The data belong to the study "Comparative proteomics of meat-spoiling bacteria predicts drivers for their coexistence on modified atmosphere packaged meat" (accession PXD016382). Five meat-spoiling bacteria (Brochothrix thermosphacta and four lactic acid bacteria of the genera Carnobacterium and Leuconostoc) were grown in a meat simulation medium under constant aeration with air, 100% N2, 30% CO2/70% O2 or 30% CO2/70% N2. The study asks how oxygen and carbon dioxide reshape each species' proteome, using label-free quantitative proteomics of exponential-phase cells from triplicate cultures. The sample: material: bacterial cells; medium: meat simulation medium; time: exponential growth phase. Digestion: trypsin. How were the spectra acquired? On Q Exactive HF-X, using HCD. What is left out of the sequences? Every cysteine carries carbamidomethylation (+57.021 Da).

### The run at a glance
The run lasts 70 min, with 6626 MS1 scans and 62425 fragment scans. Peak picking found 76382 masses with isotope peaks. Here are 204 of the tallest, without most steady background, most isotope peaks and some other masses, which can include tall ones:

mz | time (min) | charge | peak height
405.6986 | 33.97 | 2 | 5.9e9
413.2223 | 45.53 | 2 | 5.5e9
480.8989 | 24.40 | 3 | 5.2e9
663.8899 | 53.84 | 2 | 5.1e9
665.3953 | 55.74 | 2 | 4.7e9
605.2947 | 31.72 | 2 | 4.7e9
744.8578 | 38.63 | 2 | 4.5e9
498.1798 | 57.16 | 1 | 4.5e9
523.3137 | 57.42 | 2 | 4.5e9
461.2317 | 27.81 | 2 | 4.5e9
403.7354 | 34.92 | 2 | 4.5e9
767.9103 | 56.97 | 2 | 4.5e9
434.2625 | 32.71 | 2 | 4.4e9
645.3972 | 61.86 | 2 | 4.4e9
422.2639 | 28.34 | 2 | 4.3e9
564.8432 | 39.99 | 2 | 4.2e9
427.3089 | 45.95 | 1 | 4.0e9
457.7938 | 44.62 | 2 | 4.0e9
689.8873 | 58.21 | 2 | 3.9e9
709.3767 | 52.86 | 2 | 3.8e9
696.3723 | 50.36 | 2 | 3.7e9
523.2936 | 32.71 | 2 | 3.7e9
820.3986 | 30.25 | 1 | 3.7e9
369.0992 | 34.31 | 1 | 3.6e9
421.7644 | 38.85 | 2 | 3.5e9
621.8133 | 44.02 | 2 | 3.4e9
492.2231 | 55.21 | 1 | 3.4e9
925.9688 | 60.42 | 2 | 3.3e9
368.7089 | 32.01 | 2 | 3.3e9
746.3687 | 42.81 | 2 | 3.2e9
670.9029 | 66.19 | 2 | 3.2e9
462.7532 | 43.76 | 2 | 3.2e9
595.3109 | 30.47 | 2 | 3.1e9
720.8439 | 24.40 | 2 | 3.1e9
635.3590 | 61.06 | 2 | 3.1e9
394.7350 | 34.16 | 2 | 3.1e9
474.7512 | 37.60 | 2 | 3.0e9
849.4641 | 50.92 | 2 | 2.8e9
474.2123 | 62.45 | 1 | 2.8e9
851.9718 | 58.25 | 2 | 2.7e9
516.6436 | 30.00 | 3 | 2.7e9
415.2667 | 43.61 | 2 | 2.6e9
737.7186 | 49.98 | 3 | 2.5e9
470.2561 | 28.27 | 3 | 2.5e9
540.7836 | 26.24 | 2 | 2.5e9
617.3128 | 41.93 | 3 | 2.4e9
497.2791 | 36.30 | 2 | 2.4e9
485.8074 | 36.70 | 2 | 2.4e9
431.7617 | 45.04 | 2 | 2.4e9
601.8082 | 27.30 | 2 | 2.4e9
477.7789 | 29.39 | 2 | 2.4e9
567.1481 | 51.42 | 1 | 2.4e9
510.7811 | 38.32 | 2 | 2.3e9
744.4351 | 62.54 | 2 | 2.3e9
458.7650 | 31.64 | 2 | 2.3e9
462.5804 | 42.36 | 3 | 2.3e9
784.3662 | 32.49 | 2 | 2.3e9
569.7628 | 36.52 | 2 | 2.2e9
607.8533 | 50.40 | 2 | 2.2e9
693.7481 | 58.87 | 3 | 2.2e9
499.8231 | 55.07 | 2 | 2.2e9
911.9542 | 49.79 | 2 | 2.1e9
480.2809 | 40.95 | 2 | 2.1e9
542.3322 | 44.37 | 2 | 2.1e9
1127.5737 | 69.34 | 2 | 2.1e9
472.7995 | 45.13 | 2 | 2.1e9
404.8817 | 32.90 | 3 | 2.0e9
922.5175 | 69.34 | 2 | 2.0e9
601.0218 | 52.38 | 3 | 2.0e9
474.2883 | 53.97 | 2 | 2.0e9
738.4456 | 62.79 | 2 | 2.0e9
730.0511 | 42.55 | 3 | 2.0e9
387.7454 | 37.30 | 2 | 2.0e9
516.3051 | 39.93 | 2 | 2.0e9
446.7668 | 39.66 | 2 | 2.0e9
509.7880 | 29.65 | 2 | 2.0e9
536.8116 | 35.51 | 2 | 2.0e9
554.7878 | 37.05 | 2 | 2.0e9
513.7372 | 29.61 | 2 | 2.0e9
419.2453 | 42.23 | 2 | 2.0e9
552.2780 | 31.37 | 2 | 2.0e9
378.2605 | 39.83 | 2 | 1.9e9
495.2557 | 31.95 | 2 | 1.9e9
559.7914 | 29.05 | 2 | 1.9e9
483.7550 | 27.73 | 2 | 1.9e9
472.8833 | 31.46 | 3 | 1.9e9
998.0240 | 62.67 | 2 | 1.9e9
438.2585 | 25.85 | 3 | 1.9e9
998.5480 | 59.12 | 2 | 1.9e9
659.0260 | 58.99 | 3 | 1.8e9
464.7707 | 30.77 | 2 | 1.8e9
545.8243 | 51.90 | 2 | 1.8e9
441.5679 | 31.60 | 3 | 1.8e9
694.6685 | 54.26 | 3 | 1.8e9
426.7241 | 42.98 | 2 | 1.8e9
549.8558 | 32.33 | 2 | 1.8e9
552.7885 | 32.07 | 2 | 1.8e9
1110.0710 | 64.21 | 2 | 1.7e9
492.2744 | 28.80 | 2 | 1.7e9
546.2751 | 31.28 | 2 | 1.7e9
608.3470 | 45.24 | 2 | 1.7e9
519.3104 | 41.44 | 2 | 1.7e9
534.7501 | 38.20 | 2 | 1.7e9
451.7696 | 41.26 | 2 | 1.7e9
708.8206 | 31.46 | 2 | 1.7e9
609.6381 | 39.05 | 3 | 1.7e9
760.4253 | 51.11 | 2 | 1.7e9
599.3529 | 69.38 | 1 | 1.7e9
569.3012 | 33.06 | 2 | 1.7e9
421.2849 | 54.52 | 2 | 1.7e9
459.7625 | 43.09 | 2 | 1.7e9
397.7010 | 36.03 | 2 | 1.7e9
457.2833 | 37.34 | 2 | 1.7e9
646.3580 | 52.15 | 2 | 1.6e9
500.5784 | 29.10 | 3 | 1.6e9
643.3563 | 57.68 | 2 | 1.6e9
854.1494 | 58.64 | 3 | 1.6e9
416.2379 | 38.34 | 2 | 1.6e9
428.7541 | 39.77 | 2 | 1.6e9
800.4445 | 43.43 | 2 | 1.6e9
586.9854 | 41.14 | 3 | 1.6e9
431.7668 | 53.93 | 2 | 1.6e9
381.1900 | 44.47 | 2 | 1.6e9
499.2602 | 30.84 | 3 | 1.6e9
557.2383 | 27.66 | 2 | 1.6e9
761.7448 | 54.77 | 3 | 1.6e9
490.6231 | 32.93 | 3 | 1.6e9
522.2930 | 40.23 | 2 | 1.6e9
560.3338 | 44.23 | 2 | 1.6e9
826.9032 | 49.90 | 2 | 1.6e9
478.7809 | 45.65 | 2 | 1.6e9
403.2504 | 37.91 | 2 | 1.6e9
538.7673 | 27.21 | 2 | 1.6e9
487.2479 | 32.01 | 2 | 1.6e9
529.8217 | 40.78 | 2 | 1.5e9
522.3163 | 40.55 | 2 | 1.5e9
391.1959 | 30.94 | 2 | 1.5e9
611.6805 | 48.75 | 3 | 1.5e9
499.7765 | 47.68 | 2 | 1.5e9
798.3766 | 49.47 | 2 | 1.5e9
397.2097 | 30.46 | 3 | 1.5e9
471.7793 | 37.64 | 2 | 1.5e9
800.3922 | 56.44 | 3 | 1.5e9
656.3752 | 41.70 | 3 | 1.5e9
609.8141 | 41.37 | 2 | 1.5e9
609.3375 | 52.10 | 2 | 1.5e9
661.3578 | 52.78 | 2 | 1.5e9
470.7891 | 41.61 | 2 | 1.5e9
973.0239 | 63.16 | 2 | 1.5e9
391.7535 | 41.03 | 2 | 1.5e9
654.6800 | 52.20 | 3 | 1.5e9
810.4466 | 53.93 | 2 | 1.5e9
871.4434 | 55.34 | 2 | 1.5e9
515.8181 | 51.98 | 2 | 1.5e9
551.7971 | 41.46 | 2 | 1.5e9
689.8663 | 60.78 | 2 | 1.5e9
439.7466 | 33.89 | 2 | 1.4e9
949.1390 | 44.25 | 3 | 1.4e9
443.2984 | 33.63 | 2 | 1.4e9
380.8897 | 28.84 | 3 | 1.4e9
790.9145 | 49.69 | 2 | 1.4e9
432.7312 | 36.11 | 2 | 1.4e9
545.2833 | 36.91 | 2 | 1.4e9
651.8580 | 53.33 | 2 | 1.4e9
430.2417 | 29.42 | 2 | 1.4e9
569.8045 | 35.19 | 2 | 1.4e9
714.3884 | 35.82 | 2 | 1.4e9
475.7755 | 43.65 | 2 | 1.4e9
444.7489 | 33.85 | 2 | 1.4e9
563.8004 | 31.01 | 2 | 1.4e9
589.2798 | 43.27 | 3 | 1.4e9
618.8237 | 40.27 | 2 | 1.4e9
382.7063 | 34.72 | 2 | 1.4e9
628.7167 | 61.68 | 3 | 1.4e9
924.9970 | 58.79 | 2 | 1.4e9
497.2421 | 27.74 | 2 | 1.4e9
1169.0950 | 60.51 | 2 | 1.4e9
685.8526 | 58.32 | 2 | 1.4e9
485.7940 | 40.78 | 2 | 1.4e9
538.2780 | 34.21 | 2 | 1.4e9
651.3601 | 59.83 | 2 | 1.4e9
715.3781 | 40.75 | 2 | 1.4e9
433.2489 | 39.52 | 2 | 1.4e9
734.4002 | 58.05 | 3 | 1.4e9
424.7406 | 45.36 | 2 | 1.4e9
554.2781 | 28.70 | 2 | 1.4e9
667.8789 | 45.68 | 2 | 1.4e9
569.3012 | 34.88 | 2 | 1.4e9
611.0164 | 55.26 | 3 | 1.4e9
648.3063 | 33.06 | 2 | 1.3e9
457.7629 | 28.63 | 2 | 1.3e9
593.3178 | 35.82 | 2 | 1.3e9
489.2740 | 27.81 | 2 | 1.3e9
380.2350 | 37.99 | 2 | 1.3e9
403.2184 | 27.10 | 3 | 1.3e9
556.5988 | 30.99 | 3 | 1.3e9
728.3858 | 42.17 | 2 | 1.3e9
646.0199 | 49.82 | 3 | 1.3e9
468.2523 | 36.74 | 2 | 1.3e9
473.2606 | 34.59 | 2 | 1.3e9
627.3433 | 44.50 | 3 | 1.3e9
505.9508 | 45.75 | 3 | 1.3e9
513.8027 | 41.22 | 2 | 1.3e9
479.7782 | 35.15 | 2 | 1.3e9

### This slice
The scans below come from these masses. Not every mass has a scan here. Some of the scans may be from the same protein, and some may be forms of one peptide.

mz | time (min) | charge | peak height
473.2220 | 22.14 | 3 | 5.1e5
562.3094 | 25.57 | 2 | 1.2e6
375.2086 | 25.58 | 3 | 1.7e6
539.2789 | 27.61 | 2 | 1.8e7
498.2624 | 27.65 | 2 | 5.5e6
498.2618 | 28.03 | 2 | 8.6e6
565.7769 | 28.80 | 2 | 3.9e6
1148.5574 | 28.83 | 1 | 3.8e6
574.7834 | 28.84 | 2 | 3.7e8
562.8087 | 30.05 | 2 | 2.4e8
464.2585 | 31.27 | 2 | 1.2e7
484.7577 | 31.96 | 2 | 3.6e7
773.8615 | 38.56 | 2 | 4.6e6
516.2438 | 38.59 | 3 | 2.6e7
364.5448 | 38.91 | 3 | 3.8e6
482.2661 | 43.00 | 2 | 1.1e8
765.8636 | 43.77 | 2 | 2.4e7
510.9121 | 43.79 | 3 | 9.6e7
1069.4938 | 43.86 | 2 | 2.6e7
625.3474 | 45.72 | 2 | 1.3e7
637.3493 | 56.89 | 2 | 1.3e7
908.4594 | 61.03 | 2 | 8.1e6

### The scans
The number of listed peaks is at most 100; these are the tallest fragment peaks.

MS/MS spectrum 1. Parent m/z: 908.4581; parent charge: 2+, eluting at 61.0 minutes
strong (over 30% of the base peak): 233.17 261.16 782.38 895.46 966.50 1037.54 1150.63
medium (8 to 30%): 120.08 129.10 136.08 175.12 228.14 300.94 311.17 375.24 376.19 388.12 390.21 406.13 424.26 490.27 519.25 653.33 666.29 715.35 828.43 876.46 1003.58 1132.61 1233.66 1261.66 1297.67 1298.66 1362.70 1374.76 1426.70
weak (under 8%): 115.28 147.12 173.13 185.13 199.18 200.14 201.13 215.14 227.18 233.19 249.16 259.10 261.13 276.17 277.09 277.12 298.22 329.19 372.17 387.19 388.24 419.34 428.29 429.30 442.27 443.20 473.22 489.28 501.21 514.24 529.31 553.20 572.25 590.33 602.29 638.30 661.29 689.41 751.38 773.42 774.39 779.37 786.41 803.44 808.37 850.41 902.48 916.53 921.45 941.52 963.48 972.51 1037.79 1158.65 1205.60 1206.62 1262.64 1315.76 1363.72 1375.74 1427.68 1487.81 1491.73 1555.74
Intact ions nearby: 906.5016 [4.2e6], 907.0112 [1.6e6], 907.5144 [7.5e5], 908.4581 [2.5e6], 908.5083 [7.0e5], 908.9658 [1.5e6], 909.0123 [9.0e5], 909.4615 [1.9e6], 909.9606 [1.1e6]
Assignments: 175.12 [y1 +R], 276.17 [y2 +T], 375.24 [y3 +V], 490.27 [y4 +D], 653.33 [y5 +Y], 782.38 [y6 +E], 895.46 [y7 +I], 966.50 [y8 +A], 1037.54 [y9 +A], 1150.63 [y10 +I], 1297.67 [y11 +M[Oxidation]], 1426.70 [y12 +E], 1555.74 [y13 +E], 261.16 [b2 +LF], 519.25 [b4 +EE], 666.29 [b5 +M[Oxidation]], 779.37 [b6 +I], 850.41 [b7 +A], 921.45 [b8 +A], 1132.61 [y10-H2O], 1233.66 [y11-CH4SO], 602.29 [b5-CH4SO], 786.41 [b7-CH4SO], 1262.64 [b11-CH4SO], 233.17 [a2], 638.30 [a5], 751.38 [a6], 876.46 [prec-CH4SO(2+)], 173.13 [internal VT-CO], 185.13 [internal IA], 201.13 [internal VT], 259.10 [internal EE], 261.13 [internal M[Oxidation]I], 277.09 [internal EM[Oxidation]], 277.12 [internal FE], 388.12 [internal EEM[Oxidation]-H2O], 406.13 [internal EEM[Oxidation]], 553.20 [internal FEEM[Oxidation]], 120.08 [imm(F)], 136.08 [imm(Y)]
Assignment: LFEEM[Oxidation]IAAIEYDVTR, 99%
Source protein: Protein translocase subunit SecA (secA, A0AAW9JZ44)

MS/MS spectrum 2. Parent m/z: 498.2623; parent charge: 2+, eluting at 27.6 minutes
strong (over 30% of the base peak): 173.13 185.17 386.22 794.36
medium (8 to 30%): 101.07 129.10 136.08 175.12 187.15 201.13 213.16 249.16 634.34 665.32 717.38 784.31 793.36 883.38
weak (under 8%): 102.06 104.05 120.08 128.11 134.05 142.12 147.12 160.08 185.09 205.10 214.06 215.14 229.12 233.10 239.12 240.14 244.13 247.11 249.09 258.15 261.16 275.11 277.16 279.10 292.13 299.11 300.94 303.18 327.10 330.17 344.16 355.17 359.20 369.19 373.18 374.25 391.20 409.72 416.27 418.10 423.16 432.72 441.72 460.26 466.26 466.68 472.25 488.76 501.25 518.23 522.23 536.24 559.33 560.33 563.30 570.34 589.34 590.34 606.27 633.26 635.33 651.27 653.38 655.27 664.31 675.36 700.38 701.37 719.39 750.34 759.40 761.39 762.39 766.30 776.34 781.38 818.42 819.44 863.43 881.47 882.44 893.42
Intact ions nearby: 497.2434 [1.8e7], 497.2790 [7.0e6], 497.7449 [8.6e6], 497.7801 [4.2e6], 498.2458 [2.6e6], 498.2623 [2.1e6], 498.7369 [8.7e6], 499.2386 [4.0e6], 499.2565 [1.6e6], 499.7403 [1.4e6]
Assignments: 175.12 [y1 +R], 303.18 [y2 +Q], 416.27 [y3 +I], 563.30 [y4 +M[Oxidation]], 634.34 [y5 +A], 781.38 [y6 +M[Oxidation]], 391.20 [y6(2+)], 882.44 [y7 +T], 441.72 [y7(2+)], 215.14 [b2 +IT], 570.34 [y5-CH4SO], 717.38 [y6-CH4SO], 359.20 [y6-CH4SO(2+)], 818.42 [y7-CH4SO], 409.72 [y7-CH4SO(2+)], 187.15 [a2], 466.26 [prec-CH4SO(2+)], 101.07 [imm(Q)], 104.05 [imm(M)]
Assignment: ITM[Oxidation]AM[Oxidation]IQR, 90%
Source protein: Protein translocase subunit SecA (secA, A0AAW9JZ44)
Probable second peptide in the scan: TVEYDPNR (2+, m/z 497.24): 201.13 [b2], 330.17 [b3], 386.22 [y3], 501.25 [y4], 664.31 [y5], 793.36 [y6]

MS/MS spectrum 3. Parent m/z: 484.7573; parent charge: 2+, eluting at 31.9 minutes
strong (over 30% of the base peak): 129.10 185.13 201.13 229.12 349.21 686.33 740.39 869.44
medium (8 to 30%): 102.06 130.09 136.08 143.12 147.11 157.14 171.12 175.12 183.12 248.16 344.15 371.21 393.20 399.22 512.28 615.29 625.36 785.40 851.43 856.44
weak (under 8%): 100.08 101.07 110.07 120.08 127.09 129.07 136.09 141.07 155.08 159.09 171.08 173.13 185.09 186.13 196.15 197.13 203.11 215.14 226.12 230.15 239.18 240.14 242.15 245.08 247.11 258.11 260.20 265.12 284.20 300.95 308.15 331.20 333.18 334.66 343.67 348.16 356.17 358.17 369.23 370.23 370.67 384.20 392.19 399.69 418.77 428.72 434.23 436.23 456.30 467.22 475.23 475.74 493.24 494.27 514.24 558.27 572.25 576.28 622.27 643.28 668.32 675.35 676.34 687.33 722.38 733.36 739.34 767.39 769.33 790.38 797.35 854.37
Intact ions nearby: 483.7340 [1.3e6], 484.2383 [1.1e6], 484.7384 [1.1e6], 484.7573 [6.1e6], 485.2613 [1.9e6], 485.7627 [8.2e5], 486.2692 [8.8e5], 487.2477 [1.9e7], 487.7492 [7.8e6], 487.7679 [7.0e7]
Assignments: 147.11 [y1 +K], 248.16 [y2 +T], 349.21 [y3 +T], 512.28 [y4 +Y], 625.36 [y5 +I], 740.39 [y6 +D], 869.44 [y7 +E], 229.12 [b2 +VE], 344.15 [b3 +D], 129.10 [y1-H2O], 130.09 [y1-NH3], 230.15 [y2-H2O], 331.20 [y3-H2O], 494.27 [y4-H2O], 722.38 [y6-H2O], 851.43 [y7-H2O], 201.13 [a2], 185.09 [internal TT-H2O], 203.11 [internal TT], 245.08 [internal ED], 247.11 [internal YT-H2O], 265.12 [internal YT], 358.17 [internal EDI], 392.19 [internal DIY], 493.24 [internal DIYT], 102.06 [imm(E)], 136.08 [imm(Y)]
Assignment: VEDIYTTK, 99%
Source protein: Protein translocase subunit SecA (secA, A0AAW9JZ44)

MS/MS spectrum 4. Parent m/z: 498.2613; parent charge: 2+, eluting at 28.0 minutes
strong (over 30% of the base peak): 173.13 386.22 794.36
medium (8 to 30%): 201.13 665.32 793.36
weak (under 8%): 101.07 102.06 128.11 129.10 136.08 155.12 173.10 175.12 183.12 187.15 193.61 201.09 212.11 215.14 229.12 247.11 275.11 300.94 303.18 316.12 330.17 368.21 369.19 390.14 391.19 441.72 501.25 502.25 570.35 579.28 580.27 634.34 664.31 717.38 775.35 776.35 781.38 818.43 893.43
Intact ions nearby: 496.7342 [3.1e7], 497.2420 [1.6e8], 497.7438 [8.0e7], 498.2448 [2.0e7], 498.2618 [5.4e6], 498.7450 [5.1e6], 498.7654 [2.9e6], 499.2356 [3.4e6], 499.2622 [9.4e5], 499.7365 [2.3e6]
The same precursor as scan 2 and at about the same time. Shared peaks include that scan's b2, y1, y2, y5, y6, y6(2+) and y7(2+).
Assignments: 175.12 [y1 +R], 303.18 [y2 +Q], 634.34 [y5 +AM[Oxidation]I], 781.38 [y6 +M[Oxidation]], 391.19 [y6(2+)], 441.72 [y7(2+) +T], 215.14 [b2 +IT], 570.35 [y5-CH4SO], 717.38 [y6-CH4SO], 818.43 [y7-CH4SO], 187.15 [a2], 101.07 [imm(Q)]
Assignment: ITM[Oxidation]AM[Oxidation]IQR, 90%
Source protein: Protein translocase subunit SecA (secA, A0AAW9JZ44)
Probable second peptide in the scan: TVEYDPNR (2+, m/z 497.24): 201.13 [b2], 330.17 [b3], 386.22 [y3], 501.25 [y4], 664.31 [y5], 793.36 [y6]

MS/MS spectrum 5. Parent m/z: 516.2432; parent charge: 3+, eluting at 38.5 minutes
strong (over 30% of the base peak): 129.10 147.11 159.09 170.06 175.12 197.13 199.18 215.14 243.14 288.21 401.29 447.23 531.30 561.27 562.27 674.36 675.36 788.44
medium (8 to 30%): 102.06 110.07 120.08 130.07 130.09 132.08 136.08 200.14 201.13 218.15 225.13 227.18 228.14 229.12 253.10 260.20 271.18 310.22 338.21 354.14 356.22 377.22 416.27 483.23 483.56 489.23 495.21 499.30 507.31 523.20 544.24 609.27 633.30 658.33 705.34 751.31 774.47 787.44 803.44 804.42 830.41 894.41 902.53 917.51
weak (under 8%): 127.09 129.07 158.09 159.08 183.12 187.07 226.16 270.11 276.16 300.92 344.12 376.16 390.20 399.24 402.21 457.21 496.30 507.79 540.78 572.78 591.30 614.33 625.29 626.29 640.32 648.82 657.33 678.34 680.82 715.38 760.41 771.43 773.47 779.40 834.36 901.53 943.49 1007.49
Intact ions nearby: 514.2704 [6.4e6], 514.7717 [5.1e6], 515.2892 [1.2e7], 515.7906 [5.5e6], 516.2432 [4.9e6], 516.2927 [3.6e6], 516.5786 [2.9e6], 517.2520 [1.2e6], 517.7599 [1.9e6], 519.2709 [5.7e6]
Assignments: 175.12 [y1 +R], 288.21 [y2 +L], 416.27 [y3 +Q], 531.30 [y4 +D], 678.34 [y5 +M[Oxidation]], 894.41 [y7 +DT], 1007.49 [y8 +I], 572.78 [y9(2+) +H], 680.82 [y11(2+) +TD], 158.09 [y1-NH3], 271.18 [y2-NH3], 399.24 [y3-NH3], 614.33 [y5-CH4SO], 715.38 [y6-CH4SO], 830.41 [y7-CH4SO], 943.49 [y8-CH4SO], 540.78 [y9-CH4SO(2+)], 648.82 [y11-CH4SO(2+)], 110.07 [imm(H)], 159.09 [imm(W)]
Assignment: WTDHIDTM[Oxidation]DQLR, 99%
Source protein: Protein translocase subunit SecA (secA, A0AAW9JZ44)
Probable second peptide in the scan: ELILNGGDAK (2+, m/z 515.29): 147.11 [y1], 218.15 [y2], 243.14 [b2], 356.22 [b3], 390.20 [y4], 447.23 [y5], 561.27 [y6], 674.36 [y7], 787.44 [y8]

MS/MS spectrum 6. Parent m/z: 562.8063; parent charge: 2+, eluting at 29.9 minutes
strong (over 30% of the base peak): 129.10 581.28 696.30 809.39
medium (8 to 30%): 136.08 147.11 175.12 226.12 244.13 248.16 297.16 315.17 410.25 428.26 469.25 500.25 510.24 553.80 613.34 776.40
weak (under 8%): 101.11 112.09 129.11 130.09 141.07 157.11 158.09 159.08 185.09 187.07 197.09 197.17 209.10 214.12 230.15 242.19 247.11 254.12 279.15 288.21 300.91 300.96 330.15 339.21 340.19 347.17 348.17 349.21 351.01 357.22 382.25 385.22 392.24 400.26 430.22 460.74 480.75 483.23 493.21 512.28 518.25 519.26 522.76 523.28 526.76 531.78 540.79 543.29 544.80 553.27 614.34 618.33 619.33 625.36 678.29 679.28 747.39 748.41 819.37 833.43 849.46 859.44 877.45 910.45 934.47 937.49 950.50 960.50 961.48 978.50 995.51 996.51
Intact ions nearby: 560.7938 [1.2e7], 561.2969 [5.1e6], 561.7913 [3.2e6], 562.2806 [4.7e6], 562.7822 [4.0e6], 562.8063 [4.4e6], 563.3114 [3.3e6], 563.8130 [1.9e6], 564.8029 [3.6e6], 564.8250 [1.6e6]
Relative to scan 3, the neutral mass is about 156.10 Da heavier. The peaks in common include that scan's y1, y2, y3, y4 and y5. Moved by the same mass: that scan's b3 to 500.25 (b4 here).
Assignments: 147.11 [y1 +K], 248.16 [y2 +T], 349.21 [y3 +T], 512.28 [y4 +Y], 625.36 [y5 +I], 500.25 [b4], 613.34 [b5 +I], 776.40 [b6 +Y], 877.45 [b7 +T], 978.50 [b8 +T], 129.10 [y1-H2O], 130.09 [y1-NH3], 230.15 [y2-H2O], 950.50 [y8-H2O], 483.23 [b4-NH3], 859.44 [b7-H2O], 430.22 [b7-H2O(2+)], 960.50 [b8-H2O], 961.48 [b8-NH3], 480.75 [b8-H2O(2+)], 129.11 [a1], 748.41 [a6], 849.46 [a7], 553.80 [prec-H2O(2+)], 101.11 [imm(K)], 112.09 [imm(R-NH3)], 136.08 [imm(Y)]
Assignment: RVEDIYTTK, 99%
Source protein: Protein translocase subunit SecA (secA, A0AAW9JZ44)

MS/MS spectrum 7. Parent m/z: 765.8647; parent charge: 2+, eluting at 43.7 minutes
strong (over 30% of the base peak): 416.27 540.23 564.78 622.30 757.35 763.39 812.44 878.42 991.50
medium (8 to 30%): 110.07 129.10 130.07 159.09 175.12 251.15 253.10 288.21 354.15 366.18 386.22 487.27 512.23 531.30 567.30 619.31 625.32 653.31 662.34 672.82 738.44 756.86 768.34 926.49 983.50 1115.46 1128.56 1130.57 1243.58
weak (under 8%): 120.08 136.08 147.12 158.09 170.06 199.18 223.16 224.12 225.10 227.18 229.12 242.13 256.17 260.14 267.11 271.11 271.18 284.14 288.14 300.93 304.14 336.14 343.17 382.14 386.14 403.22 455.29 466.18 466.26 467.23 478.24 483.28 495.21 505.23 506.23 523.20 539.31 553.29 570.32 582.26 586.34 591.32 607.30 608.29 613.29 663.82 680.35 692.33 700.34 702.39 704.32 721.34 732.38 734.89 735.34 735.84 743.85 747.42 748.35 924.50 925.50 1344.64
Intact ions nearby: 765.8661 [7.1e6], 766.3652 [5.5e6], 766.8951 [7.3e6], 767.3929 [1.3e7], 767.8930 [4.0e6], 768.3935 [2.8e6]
Compared with scan 5, the neutral mass is about 15.99 Da lighter. Shared peaks include that scan's y1, y2, y3 and y4. Shifted by that mass, divided by the ion's charge: scan 5's y5 to 662.34, y7 to 878.42, y8 to 991.50, y9(2+) to 564.78, y11(2+) to 672.82.
Assignments: 175.12 [y1 +R], 288.21 [y2 +L], 416.27 [y3 +Q], 531.30 [y4 +D], 662.34 [y5 +M], 763.39 [y6 +T], 878.42 [y7 +D], 991.50 [y8 +I], 1128.56 [y9 +H], 564.78 [y9(2+)], 1243.58 [y10 +D], 622.30 [y10(2+)], 1344.64 [y11 +T], 672.82 [y11(2+)], 288.14 [b2 +WT], 540.23 [b4 +DH], 653.31 [b5 +I], 768.34 [b6 +D], 1115.46 [b9 +TMD], 158.09 [y1-NH3], 271.18 [y2-NH3], 613.29 [y10-H2O(2+)], 663.82 [y11-H2O(2+)], 260.14 [a2], 512.23 [a4], 625.32 [a5], 756.86 [prec-H2O(2+)], 757.35 [prec-NH3(2+)], 223.16 [internal HI-CO], 225.10 [internal DH-CO], 229.12 [internal ID], 251.15 [internal HI], 253.10 [internal DH], 336.14 [internal TDH-H2O], 354.15 [internal TDH], 366.18 [internal DHI], 467.23 [internal TDHI], 110.07 [imm(H)], 159.09 [imm(W)]
Assignment: WTDHIDTMDQLR, 99%
Source protein: Protein translocase subunit SecA (secA, A0AAW9JZ44)

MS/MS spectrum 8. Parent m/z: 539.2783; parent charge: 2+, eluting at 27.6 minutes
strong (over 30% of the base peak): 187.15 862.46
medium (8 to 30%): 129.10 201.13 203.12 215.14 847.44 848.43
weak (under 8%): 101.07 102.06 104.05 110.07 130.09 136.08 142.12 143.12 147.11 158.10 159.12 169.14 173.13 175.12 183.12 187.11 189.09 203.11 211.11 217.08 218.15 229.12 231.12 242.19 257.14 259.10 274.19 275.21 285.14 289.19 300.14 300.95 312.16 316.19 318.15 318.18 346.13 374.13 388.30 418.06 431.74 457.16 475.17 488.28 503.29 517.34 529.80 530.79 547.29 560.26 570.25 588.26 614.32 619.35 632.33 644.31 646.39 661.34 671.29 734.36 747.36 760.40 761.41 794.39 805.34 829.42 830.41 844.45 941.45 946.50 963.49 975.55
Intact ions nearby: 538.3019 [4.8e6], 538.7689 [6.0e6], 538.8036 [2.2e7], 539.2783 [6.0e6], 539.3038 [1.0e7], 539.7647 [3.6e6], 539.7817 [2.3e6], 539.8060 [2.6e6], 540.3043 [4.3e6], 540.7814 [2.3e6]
Assignments: 147.11 [y1 +K], 318.18 [y3 +GN], 547.29 [y5 +TQ], 661.34 [y6 +N], 760.40 [y7 +V], 847.44 [y8 +S], 946.50 [y9 +V], 231.12 [b2 +MV], 318.15 [b3 +S], 129.10 [y1-H2O], 130.09 [y1-NH3], 644.31 [y6-NH3], 829.42 [y8-H2O], 830.41 [y8-NH3], 300.14 [b3-H2O], 203.12 [a2], 101.07 [imm(Q)], 104.05 [imm(M)]
Assignment: MVSVNTQGNK, 99%
Source protein: Protein translocase subunit SecA (secA, A0AAW9JZ44)
Probable second peptide in the scan: TITDEEIKK (2+, m/z 538.80): 215.14 [b2], 275.21 [y2], 316.19 [b3], 388.30 [y3], 517.34 [y4], 560.26 [b5], 646.39 [y5], 761.41 [y6], 862.46 [y7], 975.55 [y8]

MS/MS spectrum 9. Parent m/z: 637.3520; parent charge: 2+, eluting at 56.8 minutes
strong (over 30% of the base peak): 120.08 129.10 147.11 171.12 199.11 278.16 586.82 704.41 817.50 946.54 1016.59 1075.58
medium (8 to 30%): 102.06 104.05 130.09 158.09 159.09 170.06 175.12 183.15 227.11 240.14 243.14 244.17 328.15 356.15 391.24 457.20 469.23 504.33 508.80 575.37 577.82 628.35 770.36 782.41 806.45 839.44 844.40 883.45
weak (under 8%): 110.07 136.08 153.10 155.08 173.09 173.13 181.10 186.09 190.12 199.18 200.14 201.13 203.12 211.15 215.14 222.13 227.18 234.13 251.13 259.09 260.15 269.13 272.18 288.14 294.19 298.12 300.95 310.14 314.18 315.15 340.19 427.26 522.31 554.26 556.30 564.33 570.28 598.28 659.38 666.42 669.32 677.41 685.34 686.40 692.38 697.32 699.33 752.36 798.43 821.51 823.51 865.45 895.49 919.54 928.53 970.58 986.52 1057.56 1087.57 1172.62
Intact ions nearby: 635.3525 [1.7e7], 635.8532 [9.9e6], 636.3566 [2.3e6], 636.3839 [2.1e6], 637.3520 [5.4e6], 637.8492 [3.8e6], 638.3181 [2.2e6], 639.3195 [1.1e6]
Assignments: 147.11 [y1 +K], 278.16 [y2 +M], 391.24 [y3 +L], 504.33 [y4 +L], 575.37 [y5 +A], 704.41 [y6 +E], 817.50 [y7 +I], 946.54 [y8 +E], 1075.58 [y9 +E], 586.82 [y10(2+) +P], 199.11 [b2 +TP], 328.15 [b3 +E], 457.20 [b4 +E], 570.28 [b5 +I], 699.33 [b6 +E], 770.36 [b7 +A], 883.45 [b8 +L], 129.10 [y1-H2O], 130.09 [y1-NH3], 260.15 [y2-H2O], 686.40 [y6-H2O], 928.53 [y8-H2O], 577.82 [y10-H2O(2+)], 181.10 [b2-H2O], 310.14 [b3-H2O], 865.45 [b8-H2O], 171.12 [a2], 199.18 [internal LL-CO], 215.14 [internal EI-CO], 227.11 [internal PE], 227.18 [internal LL], 243.14 [internal EI], 259.09 [internal EE], 314.18 [internal IEA], 356.15 [internal PEE], 427.26 [internal IEAL], 469.23 [internal PEEI], 598.28 [internal PEEIE], 669.32 [internal PEEIEA], 102.06 [imm(E)], 104.05 [imm(M)]
Assignment: TPEEIEALLMK, 90%
Source protein: Protein translocase subunit SecA (secA, A0AAW9JZ44)

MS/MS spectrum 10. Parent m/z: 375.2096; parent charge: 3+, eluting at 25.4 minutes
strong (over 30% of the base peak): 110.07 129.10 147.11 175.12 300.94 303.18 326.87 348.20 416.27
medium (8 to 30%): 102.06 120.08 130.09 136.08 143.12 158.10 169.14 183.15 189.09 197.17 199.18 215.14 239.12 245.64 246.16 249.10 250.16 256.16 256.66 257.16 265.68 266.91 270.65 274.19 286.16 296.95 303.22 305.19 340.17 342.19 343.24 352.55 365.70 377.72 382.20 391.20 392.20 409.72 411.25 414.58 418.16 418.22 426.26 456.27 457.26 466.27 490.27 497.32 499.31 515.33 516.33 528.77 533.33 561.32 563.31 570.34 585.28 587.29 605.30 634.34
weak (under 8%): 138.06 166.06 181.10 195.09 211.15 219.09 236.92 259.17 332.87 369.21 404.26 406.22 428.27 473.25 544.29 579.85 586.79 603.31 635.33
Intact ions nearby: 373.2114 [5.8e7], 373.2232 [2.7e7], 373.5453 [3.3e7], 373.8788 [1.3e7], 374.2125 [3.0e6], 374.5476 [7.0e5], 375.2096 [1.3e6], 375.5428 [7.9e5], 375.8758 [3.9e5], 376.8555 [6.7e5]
Relative to scan 2, the neutral mass is about 128.10 Da heavier. Recurring here: scan 2's y1, y2, y3, y4, y5 and y6(2+). Moved by the same mass: scan 2's b2 to 343.24 (b3 here).
Assignments: 175.12 [y1 +R], 303.18 [y2 +Q], 416.27 [y3 +I], 563.31 [y4 +M[Oxidation]], 634.34 [y5 +A], 391.20 [y6(2+) +M[Oxidation]], 343.24 [b3 +KIT], 490.27 [b4 +M[Oxidation]], 245.64 [b4(2+)], 561.32 [b5 +A], 158.10 [y1-NH3], 286.16 [y2-NH3], 499.31 [y4-CH4SO], 570.34 [y5-CH4SO], 473.25 [b4-NH3], 497.32 [b5-CH4SO], 544.29 [b5-NH3]
Assignment: KITM[Oxidation]AM[Oxidation]IQR, 99%
Source protein: Protein translocase subunit SecA (secA, A0AAW9JZ44)

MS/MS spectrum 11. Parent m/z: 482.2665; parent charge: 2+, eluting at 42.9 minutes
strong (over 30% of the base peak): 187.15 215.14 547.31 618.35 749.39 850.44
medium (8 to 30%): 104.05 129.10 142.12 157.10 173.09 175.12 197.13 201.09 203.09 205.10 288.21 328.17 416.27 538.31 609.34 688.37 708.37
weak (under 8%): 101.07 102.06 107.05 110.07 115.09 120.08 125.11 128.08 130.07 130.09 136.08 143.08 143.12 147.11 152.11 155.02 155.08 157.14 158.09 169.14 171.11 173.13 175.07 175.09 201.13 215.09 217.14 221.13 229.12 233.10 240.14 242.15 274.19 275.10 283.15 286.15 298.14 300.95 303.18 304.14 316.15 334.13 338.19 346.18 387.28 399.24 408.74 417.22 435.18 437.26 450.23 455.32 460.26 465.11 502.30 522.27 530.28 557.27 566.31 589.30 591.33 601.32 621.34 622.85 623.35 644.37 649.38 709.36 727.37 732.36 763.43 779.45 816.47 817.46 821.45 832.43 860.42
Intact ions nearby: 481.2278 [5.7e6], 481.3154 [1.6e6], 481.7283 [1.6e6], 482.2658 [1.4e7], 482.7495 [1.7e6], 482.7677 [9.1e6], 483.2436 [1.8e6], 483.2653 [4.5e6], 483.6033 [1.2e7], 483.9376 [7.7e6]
Relative to scan 4, this peptide measures about 31.99 Da lighter. Shared peaks include that scan's b2, y1 and y2. Moved by the same mass: that scan's y6 to 749.39.
Assignments: 175.12 [y1 +R], 303.18 [y2 +Q], 416.27 [y3 +I], 547.31 [y4 +M], 618.35 [y5 +A], 749.39 [y6 +M], 850.44 [y7 +T], 215.14 [b2 +IT], 346.18 [b3 +M], 417.22 [b4 +A], 158.09 [y1-NH3], 286.15 [y2-NH3], 399.24 [y3-NH3], 530.28 [y4-NH3], 601.32 [y5-NH3], 732.36 [y6-NH3], 832.43 [y7-H2O], 197.13 [b2-H2O], 328.17 [b3-H2O], 187.15 [a2], 175.09 [internal MA-CO], 203.09 [internal MA], 205.10 [internal TM-CO], 215.09 [internal TM-H2O], 233.10 [internal TM], 242.15 [internal IQ], 304.14 [internal TMA], 334.13 [internal MAM], 435.18 [internal TMAM], 101.07 [imm(Q)], 104.05 [imm(M)]
Assignment: ITMAMIQR, 99%
Source protein: Protein translocase subunit SecA (secA, A0AAW9JZ44)
Probable second peptide in the scan: AEIDSLKVEGDLR (3+, m/z 482.27): 201.09 [b2], 288.21 [y2], 460.26 [y4], 589.30 [y5], 688.37 [y6], 816.47 [y7]

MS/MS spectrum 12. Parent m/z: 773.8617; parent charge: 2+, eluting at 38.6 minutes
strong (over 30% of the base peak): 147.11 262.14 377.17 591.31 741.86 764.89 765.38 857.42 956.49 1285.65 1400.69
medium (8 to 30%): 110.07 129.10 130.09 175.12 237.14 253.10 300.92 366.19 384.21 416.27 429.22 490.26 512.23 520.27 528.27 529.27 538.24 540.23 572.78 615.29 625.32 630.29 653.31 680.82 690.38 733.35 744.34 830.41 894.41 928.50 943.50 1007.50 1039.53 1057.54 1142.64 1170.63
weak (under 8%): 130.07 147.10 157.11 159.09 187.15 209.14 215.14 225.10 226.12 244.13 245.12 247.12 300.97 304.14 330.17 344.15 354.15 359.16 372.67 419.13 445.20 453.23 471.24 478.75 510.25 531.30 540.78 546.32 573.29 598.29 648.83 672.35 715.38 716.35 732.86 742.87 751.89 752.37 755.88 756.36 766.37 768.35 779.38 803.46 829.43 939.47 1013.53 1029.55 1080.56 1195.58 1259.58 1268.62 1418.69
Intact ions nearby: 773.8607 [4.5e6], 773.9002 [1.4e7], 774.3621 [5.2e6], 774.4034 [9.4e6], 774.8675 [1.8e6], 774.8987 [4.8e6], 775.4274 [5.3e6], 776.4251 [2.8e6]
The same neutral mass as scan 5, in a different charge state and at about the same time. Recurring here: scan 5's y1, y3, y4, y7, y8, y9(2+) and y11(2+).
Assignments: 175.12 [y1 +R], 416.27 [y3 +QL], 531.30 [y4 +D], 779.38 [y6 +TM[Oxidation]], 894.41 [y7 +D], 1007.50 [y8 +I], 572.78 [y9(2+) +H], 1259.58 [y10 +D], 630.29 [y10(2+)], 680.82 [y11(2+) +T], 540.23 [b4], 653.31 [b5 +I], 157.11 [y1-H2O], 715.38 [y6-CH4SO], 830.41 [y7-CH4SO], 943.50 [y8-CH4SO], 1080.56 [y9-CH4SO], 540.78 [y9-CH4SO(2+)], 1195.58 [y10-CH4SO], 598.29 [y10-CH4SO(2+)], 512.23 [a4], 741.86 [prec-CH4SO(2+)], 110.07 [imm(H)], 159.09 [imm(W)]
Assignment: WTDHIDTM[Oxidation]DQLR, 90%
Source protein: Protein translocase subunit SecA (secA, A0AAW9JZ44)

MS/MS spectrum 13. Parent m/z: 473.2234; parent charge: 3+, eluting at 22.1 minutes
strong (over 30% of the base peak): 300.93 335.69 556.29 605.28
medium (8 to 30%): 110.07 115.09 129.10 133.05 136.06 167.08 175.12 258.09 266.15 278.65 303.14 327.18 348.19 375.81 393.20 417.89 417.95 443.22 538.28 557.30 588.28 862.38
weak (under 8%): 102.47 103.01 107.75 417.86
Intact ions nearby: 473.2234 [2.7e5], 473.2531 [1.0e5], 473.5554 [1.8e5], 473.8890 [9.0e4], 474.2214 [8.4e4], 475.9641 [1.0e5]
Assignments: 348.19 [y4], 605.28 [y6 +PC], 303.14 [y6(2+)], 556.29 [b5], 278.65 [b5(2+)], 327.18 [b6(2+) +P], 129.10 [y1-H2O], 538.28 [b5-H2O], 133.05 [imm(C(cam))]
Assignment: IGRNDPCPCGSGK, 90%
Source protein: Protein translocase subunit SecA (secA, A0AAW9JZ44)

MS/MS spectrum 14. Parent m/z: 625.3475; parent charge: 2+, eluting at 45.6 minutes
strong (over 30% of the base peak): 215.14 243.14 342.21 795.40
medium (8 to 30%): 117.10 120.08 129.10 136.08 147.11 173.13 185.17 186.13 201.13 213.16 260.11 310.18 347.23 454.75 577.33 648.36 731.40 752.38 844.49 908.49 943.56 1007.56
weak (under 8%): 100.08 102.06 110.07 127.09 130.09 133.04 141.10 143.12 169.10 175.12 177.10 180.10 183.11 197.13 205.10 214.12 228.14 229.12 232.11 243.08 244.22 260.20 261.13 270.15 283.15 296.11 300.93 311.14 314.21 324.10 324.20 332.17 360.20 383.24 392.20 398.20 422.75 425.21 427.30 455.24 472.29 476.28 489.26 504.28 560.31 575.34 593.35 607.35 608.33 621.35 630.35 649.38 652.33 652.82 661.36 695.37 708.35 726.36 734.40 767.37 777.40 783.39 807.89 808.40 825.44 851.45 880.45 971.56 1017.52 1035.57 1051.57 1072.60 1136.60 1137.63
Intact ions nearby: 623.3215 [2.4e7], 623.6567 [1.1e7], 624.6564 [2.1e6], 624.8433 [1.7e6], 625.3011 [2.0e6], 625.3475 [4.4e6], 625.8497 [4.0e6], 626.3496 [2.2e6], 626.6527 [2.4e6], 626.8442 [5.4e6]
Assignments: 147.11 [y1 +K], 260.20 [y2 +L], 347.23 [y3 +S], 476.28 [y4 +E], 577.33 [y5 +T], 648.36 [y6 +A], 795.40 [y7 +M[Oxidation]], 398.20 [y7(2+)], 908.49 [y8 +I], 454.75 [y8(2+)], 1007.56 [y9 +V], 504.28 [y9(2+)], 1136.60 [y10 +E], 243.14 [b2 +LE], 342.21 [b3 +V], 129.10 [y1-H2O], 130.09 [y1-NH3], 630.35 [y6-H2O], 731.40 [y7-CH4SO], 844.49 [y8-CH4SO], 422.75 [y8-CH4SO(2+)], 943.56 [y9-CH4SO], 472.29 [y9-CH4SO(2+)], 1072.60 [y10-CH4SO], 324.20 [b3-H2O], 215.14 [a2], 314.21 [a3], 173.13 [internal SL-CO], 183.11 [internal SL-H2O], 185.17 [internal VI-CO], 201.13 [internal SL], 213.16 [internal VI], 229.12 [internal EV], 261.13 [internal IM[Oxidation]], 332.17 [internal IM[Oxidation]A], 102.06 [imm(E)]
Assignment: LEVIM[Oxidation]ATESLK, 99%
Source protein: Protein translocase subunit SecA (secA, A0AAW9JZ44)

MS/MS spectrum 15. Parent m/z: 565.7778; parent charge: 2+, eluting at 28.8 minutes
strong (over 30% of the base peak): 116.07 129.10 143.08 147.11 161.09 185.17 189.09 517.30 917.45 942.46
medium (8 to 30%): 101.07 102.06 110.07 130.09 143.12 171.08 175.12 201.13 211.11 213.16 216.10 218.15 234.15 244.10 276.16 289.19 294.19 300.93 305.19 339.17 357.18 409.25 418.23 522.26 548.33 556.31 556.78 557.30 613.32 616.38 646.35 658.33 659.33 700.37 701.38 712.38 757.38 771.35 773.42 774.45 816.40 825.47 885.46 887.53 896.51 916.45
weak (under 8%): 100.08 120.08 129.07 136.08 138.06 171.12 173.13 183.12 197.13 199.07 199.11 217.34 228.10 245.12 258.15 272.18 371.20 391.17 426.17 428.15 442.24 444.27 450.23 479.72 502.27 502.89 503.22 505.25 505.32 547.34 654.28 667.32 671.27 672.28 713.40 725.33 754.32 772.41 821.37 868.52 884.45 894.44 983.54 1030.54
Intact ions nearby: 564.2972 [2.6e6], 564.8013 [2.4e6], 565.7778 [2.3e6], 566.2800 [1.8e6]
Assignments: 147.11 [y1 +K], 218.15 [y2 +A], 289.19 [y3 +A], 418.23 [y4 +E], 517.30 [y5 +V], 616.38 [y6 +V], 713.40 [y7 +D[Dehydrated]], 885.46 [y9 +DG], 942.46 [y10 +G], 522.26 [y11(2+) +T], 189.09 [b2 +ST], 129.10 [y1-H2O], 130.09 [y1-NH3], 201.13 [y2-NH3], 171.08 [b2-H2O], 228.10 [b3-H2O], 161.09 [a2], 371.20 [internal VEAA], 102.06 [imm(E)]
Assignment: STGDGD[Dehydrated]VVEAAK, 75% / STGD[Dehydrated]GDVVEAAK, 15%
Source protein: Protein translocase subunit SecA (secA, A0AAW9JZ44)

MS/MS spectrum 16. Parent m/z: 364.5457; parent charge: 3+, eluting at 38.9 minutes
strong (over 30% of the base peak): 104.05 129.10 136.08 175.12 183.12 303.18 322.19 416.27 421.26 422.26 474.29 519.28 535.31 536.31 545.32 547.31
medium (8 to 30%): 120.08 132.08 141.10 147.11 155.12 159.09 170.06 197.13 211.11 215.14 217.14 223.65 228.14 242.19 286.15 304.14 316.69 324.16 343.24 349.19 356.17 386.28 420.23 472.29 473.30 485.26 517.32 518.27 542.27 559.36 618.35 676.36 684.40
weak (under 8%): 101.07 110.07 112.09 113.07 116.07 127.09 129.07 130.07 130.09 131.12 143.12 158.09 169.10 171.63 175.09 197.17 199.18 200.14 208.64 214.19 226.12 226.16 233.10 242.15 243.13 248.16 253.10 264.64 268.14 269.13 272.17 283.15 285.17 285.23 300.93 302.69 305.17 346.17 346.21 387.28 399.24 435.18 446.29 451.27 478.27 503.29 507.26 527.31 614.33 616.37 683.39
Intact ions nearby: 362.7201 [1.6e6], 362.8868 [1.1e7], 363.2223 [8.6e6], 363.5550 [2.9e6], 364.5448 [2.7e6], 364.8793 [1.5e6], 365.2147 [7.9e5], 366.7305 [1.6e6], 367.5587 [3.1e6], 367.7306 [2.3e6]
Relative to scan 10, the neutral mass is about 31.99 Da lighter. Recurring here: that scan's b3, y1, y2 and y3.
Assignments: 175.12 [y1 +R], 303.18 [y2 +Q], 416.27 [y3 +I], 208.64 [y3(2+)], 547.31 [y4 +M], 618.35 [y5 +A], 242.19 [b2 +KI], 343.24 [b3 +T], 545.32 [b5 +MA], 676.36 [b6 +M], 158.09 [y1-NH3], 285.17 [y2-H2O], 286.15 [y2-NH3], 399.24 [y3-NH3], 527.31 [b5-H2O], 214.19 [a2], 517.32 [a5], 304.14 [internal TMA], 435.18 [internal TMAM], 101.07 [imm(Q)], 104.05 [imm(M)], 112.09 [imm(R-NH3)]
Assignment: KITMAMIQR, 99%
Source protein: Protein translocase subunit SecA (secA, A0AAW9JZ44)

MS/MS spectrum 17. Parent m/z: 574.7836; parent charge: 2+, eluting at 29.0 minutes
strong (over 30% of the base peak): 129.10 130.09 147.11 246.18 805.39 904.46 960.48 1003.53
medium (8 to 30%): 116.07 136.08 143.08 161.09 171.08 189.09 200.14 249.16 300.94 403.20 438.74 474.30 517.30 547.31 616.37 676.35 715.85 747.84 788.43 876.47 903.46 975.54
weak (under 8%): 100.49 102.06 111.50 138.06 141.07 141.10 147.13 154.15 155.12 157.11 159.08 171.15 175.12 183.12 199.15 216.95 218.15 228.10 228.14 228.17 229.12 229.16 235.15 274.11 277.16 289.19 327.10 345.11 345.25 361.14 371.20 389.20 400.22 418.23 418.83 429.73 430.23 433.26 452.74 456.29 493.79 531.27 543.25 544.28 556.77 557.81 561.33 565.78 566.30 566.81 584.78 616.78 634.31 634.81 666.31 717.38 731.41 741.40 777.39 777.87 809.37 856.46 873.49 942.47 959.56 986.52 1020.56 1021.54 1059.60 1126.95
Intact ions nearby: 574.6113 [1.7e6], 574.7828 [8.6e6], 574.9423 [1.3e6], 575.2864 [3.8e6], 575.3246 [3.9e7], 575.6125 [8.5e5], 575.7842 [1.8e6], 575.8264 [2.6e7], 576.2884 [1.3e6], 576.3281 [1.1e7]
Assignments: 147.11 [y1 +K], 218.15 [y2 +A], 289.19 [y3 +A], 418.23 [y4 +E], 517.30 [y5 +V], 616.37 [y6 +V], 731.41 [y7 +D], 788.43 [y8 +G], 903.46 [y9 +D], 960.48 [y10 +G], 531.27 [y11(2+) +T], 189.09 [b2 +ST], 361.14 [b4 +GD], 129.10 [y1-H2O], 130.09 [y1-NH3], 200.14 [y2-H2O], 400.22 [y4-H2O], 942.47 [y10-H2O], 171.08 [b2-H2O], 228.10 [b3-H2O], 161.09 [a2], 565.78 [prec-H2O(2+)], 274.11 [internal TGD], 345.11 [internal GDGD], 371.20 [internal GDVV], 102.06 [imm(E)]
Assignment: STGDGDVVEAAK, 99%
Source protein: Protein translocase subunit SecA (secA, A0AAW9JZ44)

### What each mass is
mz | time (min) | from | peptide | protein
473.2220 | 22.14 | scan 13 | IGRNDPCPCGSGK | secA
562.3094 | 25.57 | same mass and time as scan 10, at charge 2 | KITM[Oxidation]AM[Oxidation]IQR | secA
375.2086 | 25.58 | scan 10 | KITM[Oxidation]AM[Oxidation]IQR | secA
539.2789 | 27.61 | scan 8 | MVSVNTQGNK | secA
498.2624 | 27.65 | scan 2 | ITM[Oxidation]AM[Oxidation]IQR | secA
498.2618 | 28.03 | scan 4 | ITM[Oxidation]AM[Oxidation]IQR | secA
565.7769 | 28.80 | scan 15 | STGDGD[Dehydrated]VVEAAK (site uncertain) | secA
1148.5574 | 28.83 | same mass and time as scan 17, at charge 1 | STGDGDVVEAAK | secA
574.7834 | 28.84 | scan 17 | STGDGDVVEAAK | secA
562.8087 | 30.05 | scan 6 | RVEDIYTTK | secA
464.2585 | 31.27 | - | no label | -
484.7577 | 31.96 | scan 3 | VEDIYTTK | secA
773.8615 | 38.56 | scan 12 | WTDHIDTM[Oxidation]DQLR | secA
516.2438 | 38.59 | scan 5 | WTDHIDTM[Oxidation]DQLR | secA
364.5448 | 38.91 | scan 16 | KITMAMIQR | secA
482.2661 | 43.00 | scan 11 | ITMAMIQR | secA
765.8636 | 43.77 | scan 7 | WTDHIDTMDQLR | secA
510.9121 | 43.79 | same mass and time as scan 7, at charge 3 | WTDHIDTMDQLR | secA
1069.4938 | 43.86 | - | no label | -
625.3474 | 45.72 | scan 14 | LEVIM[Oxidation]ATESLK | secA
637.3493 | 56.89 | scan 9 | TPEEIEALLMK | secA
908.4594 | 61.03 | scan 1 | LFEEM[Oxidation]IAAIEYDVTR | secA

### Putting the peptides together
- Scans 1, 2, 3, 4, 5, 6, 7, 8, 9, 10, 11, 12, 13, 14, 15, 16 and 17: 11 peptides of Protein translocase subunit SecA (secA, A0AAW9JZ44). These scans cover residues 616-635, 640-649, 680-699, 723-734, 758-772, 796-807 and 817-829 of its 839 residues.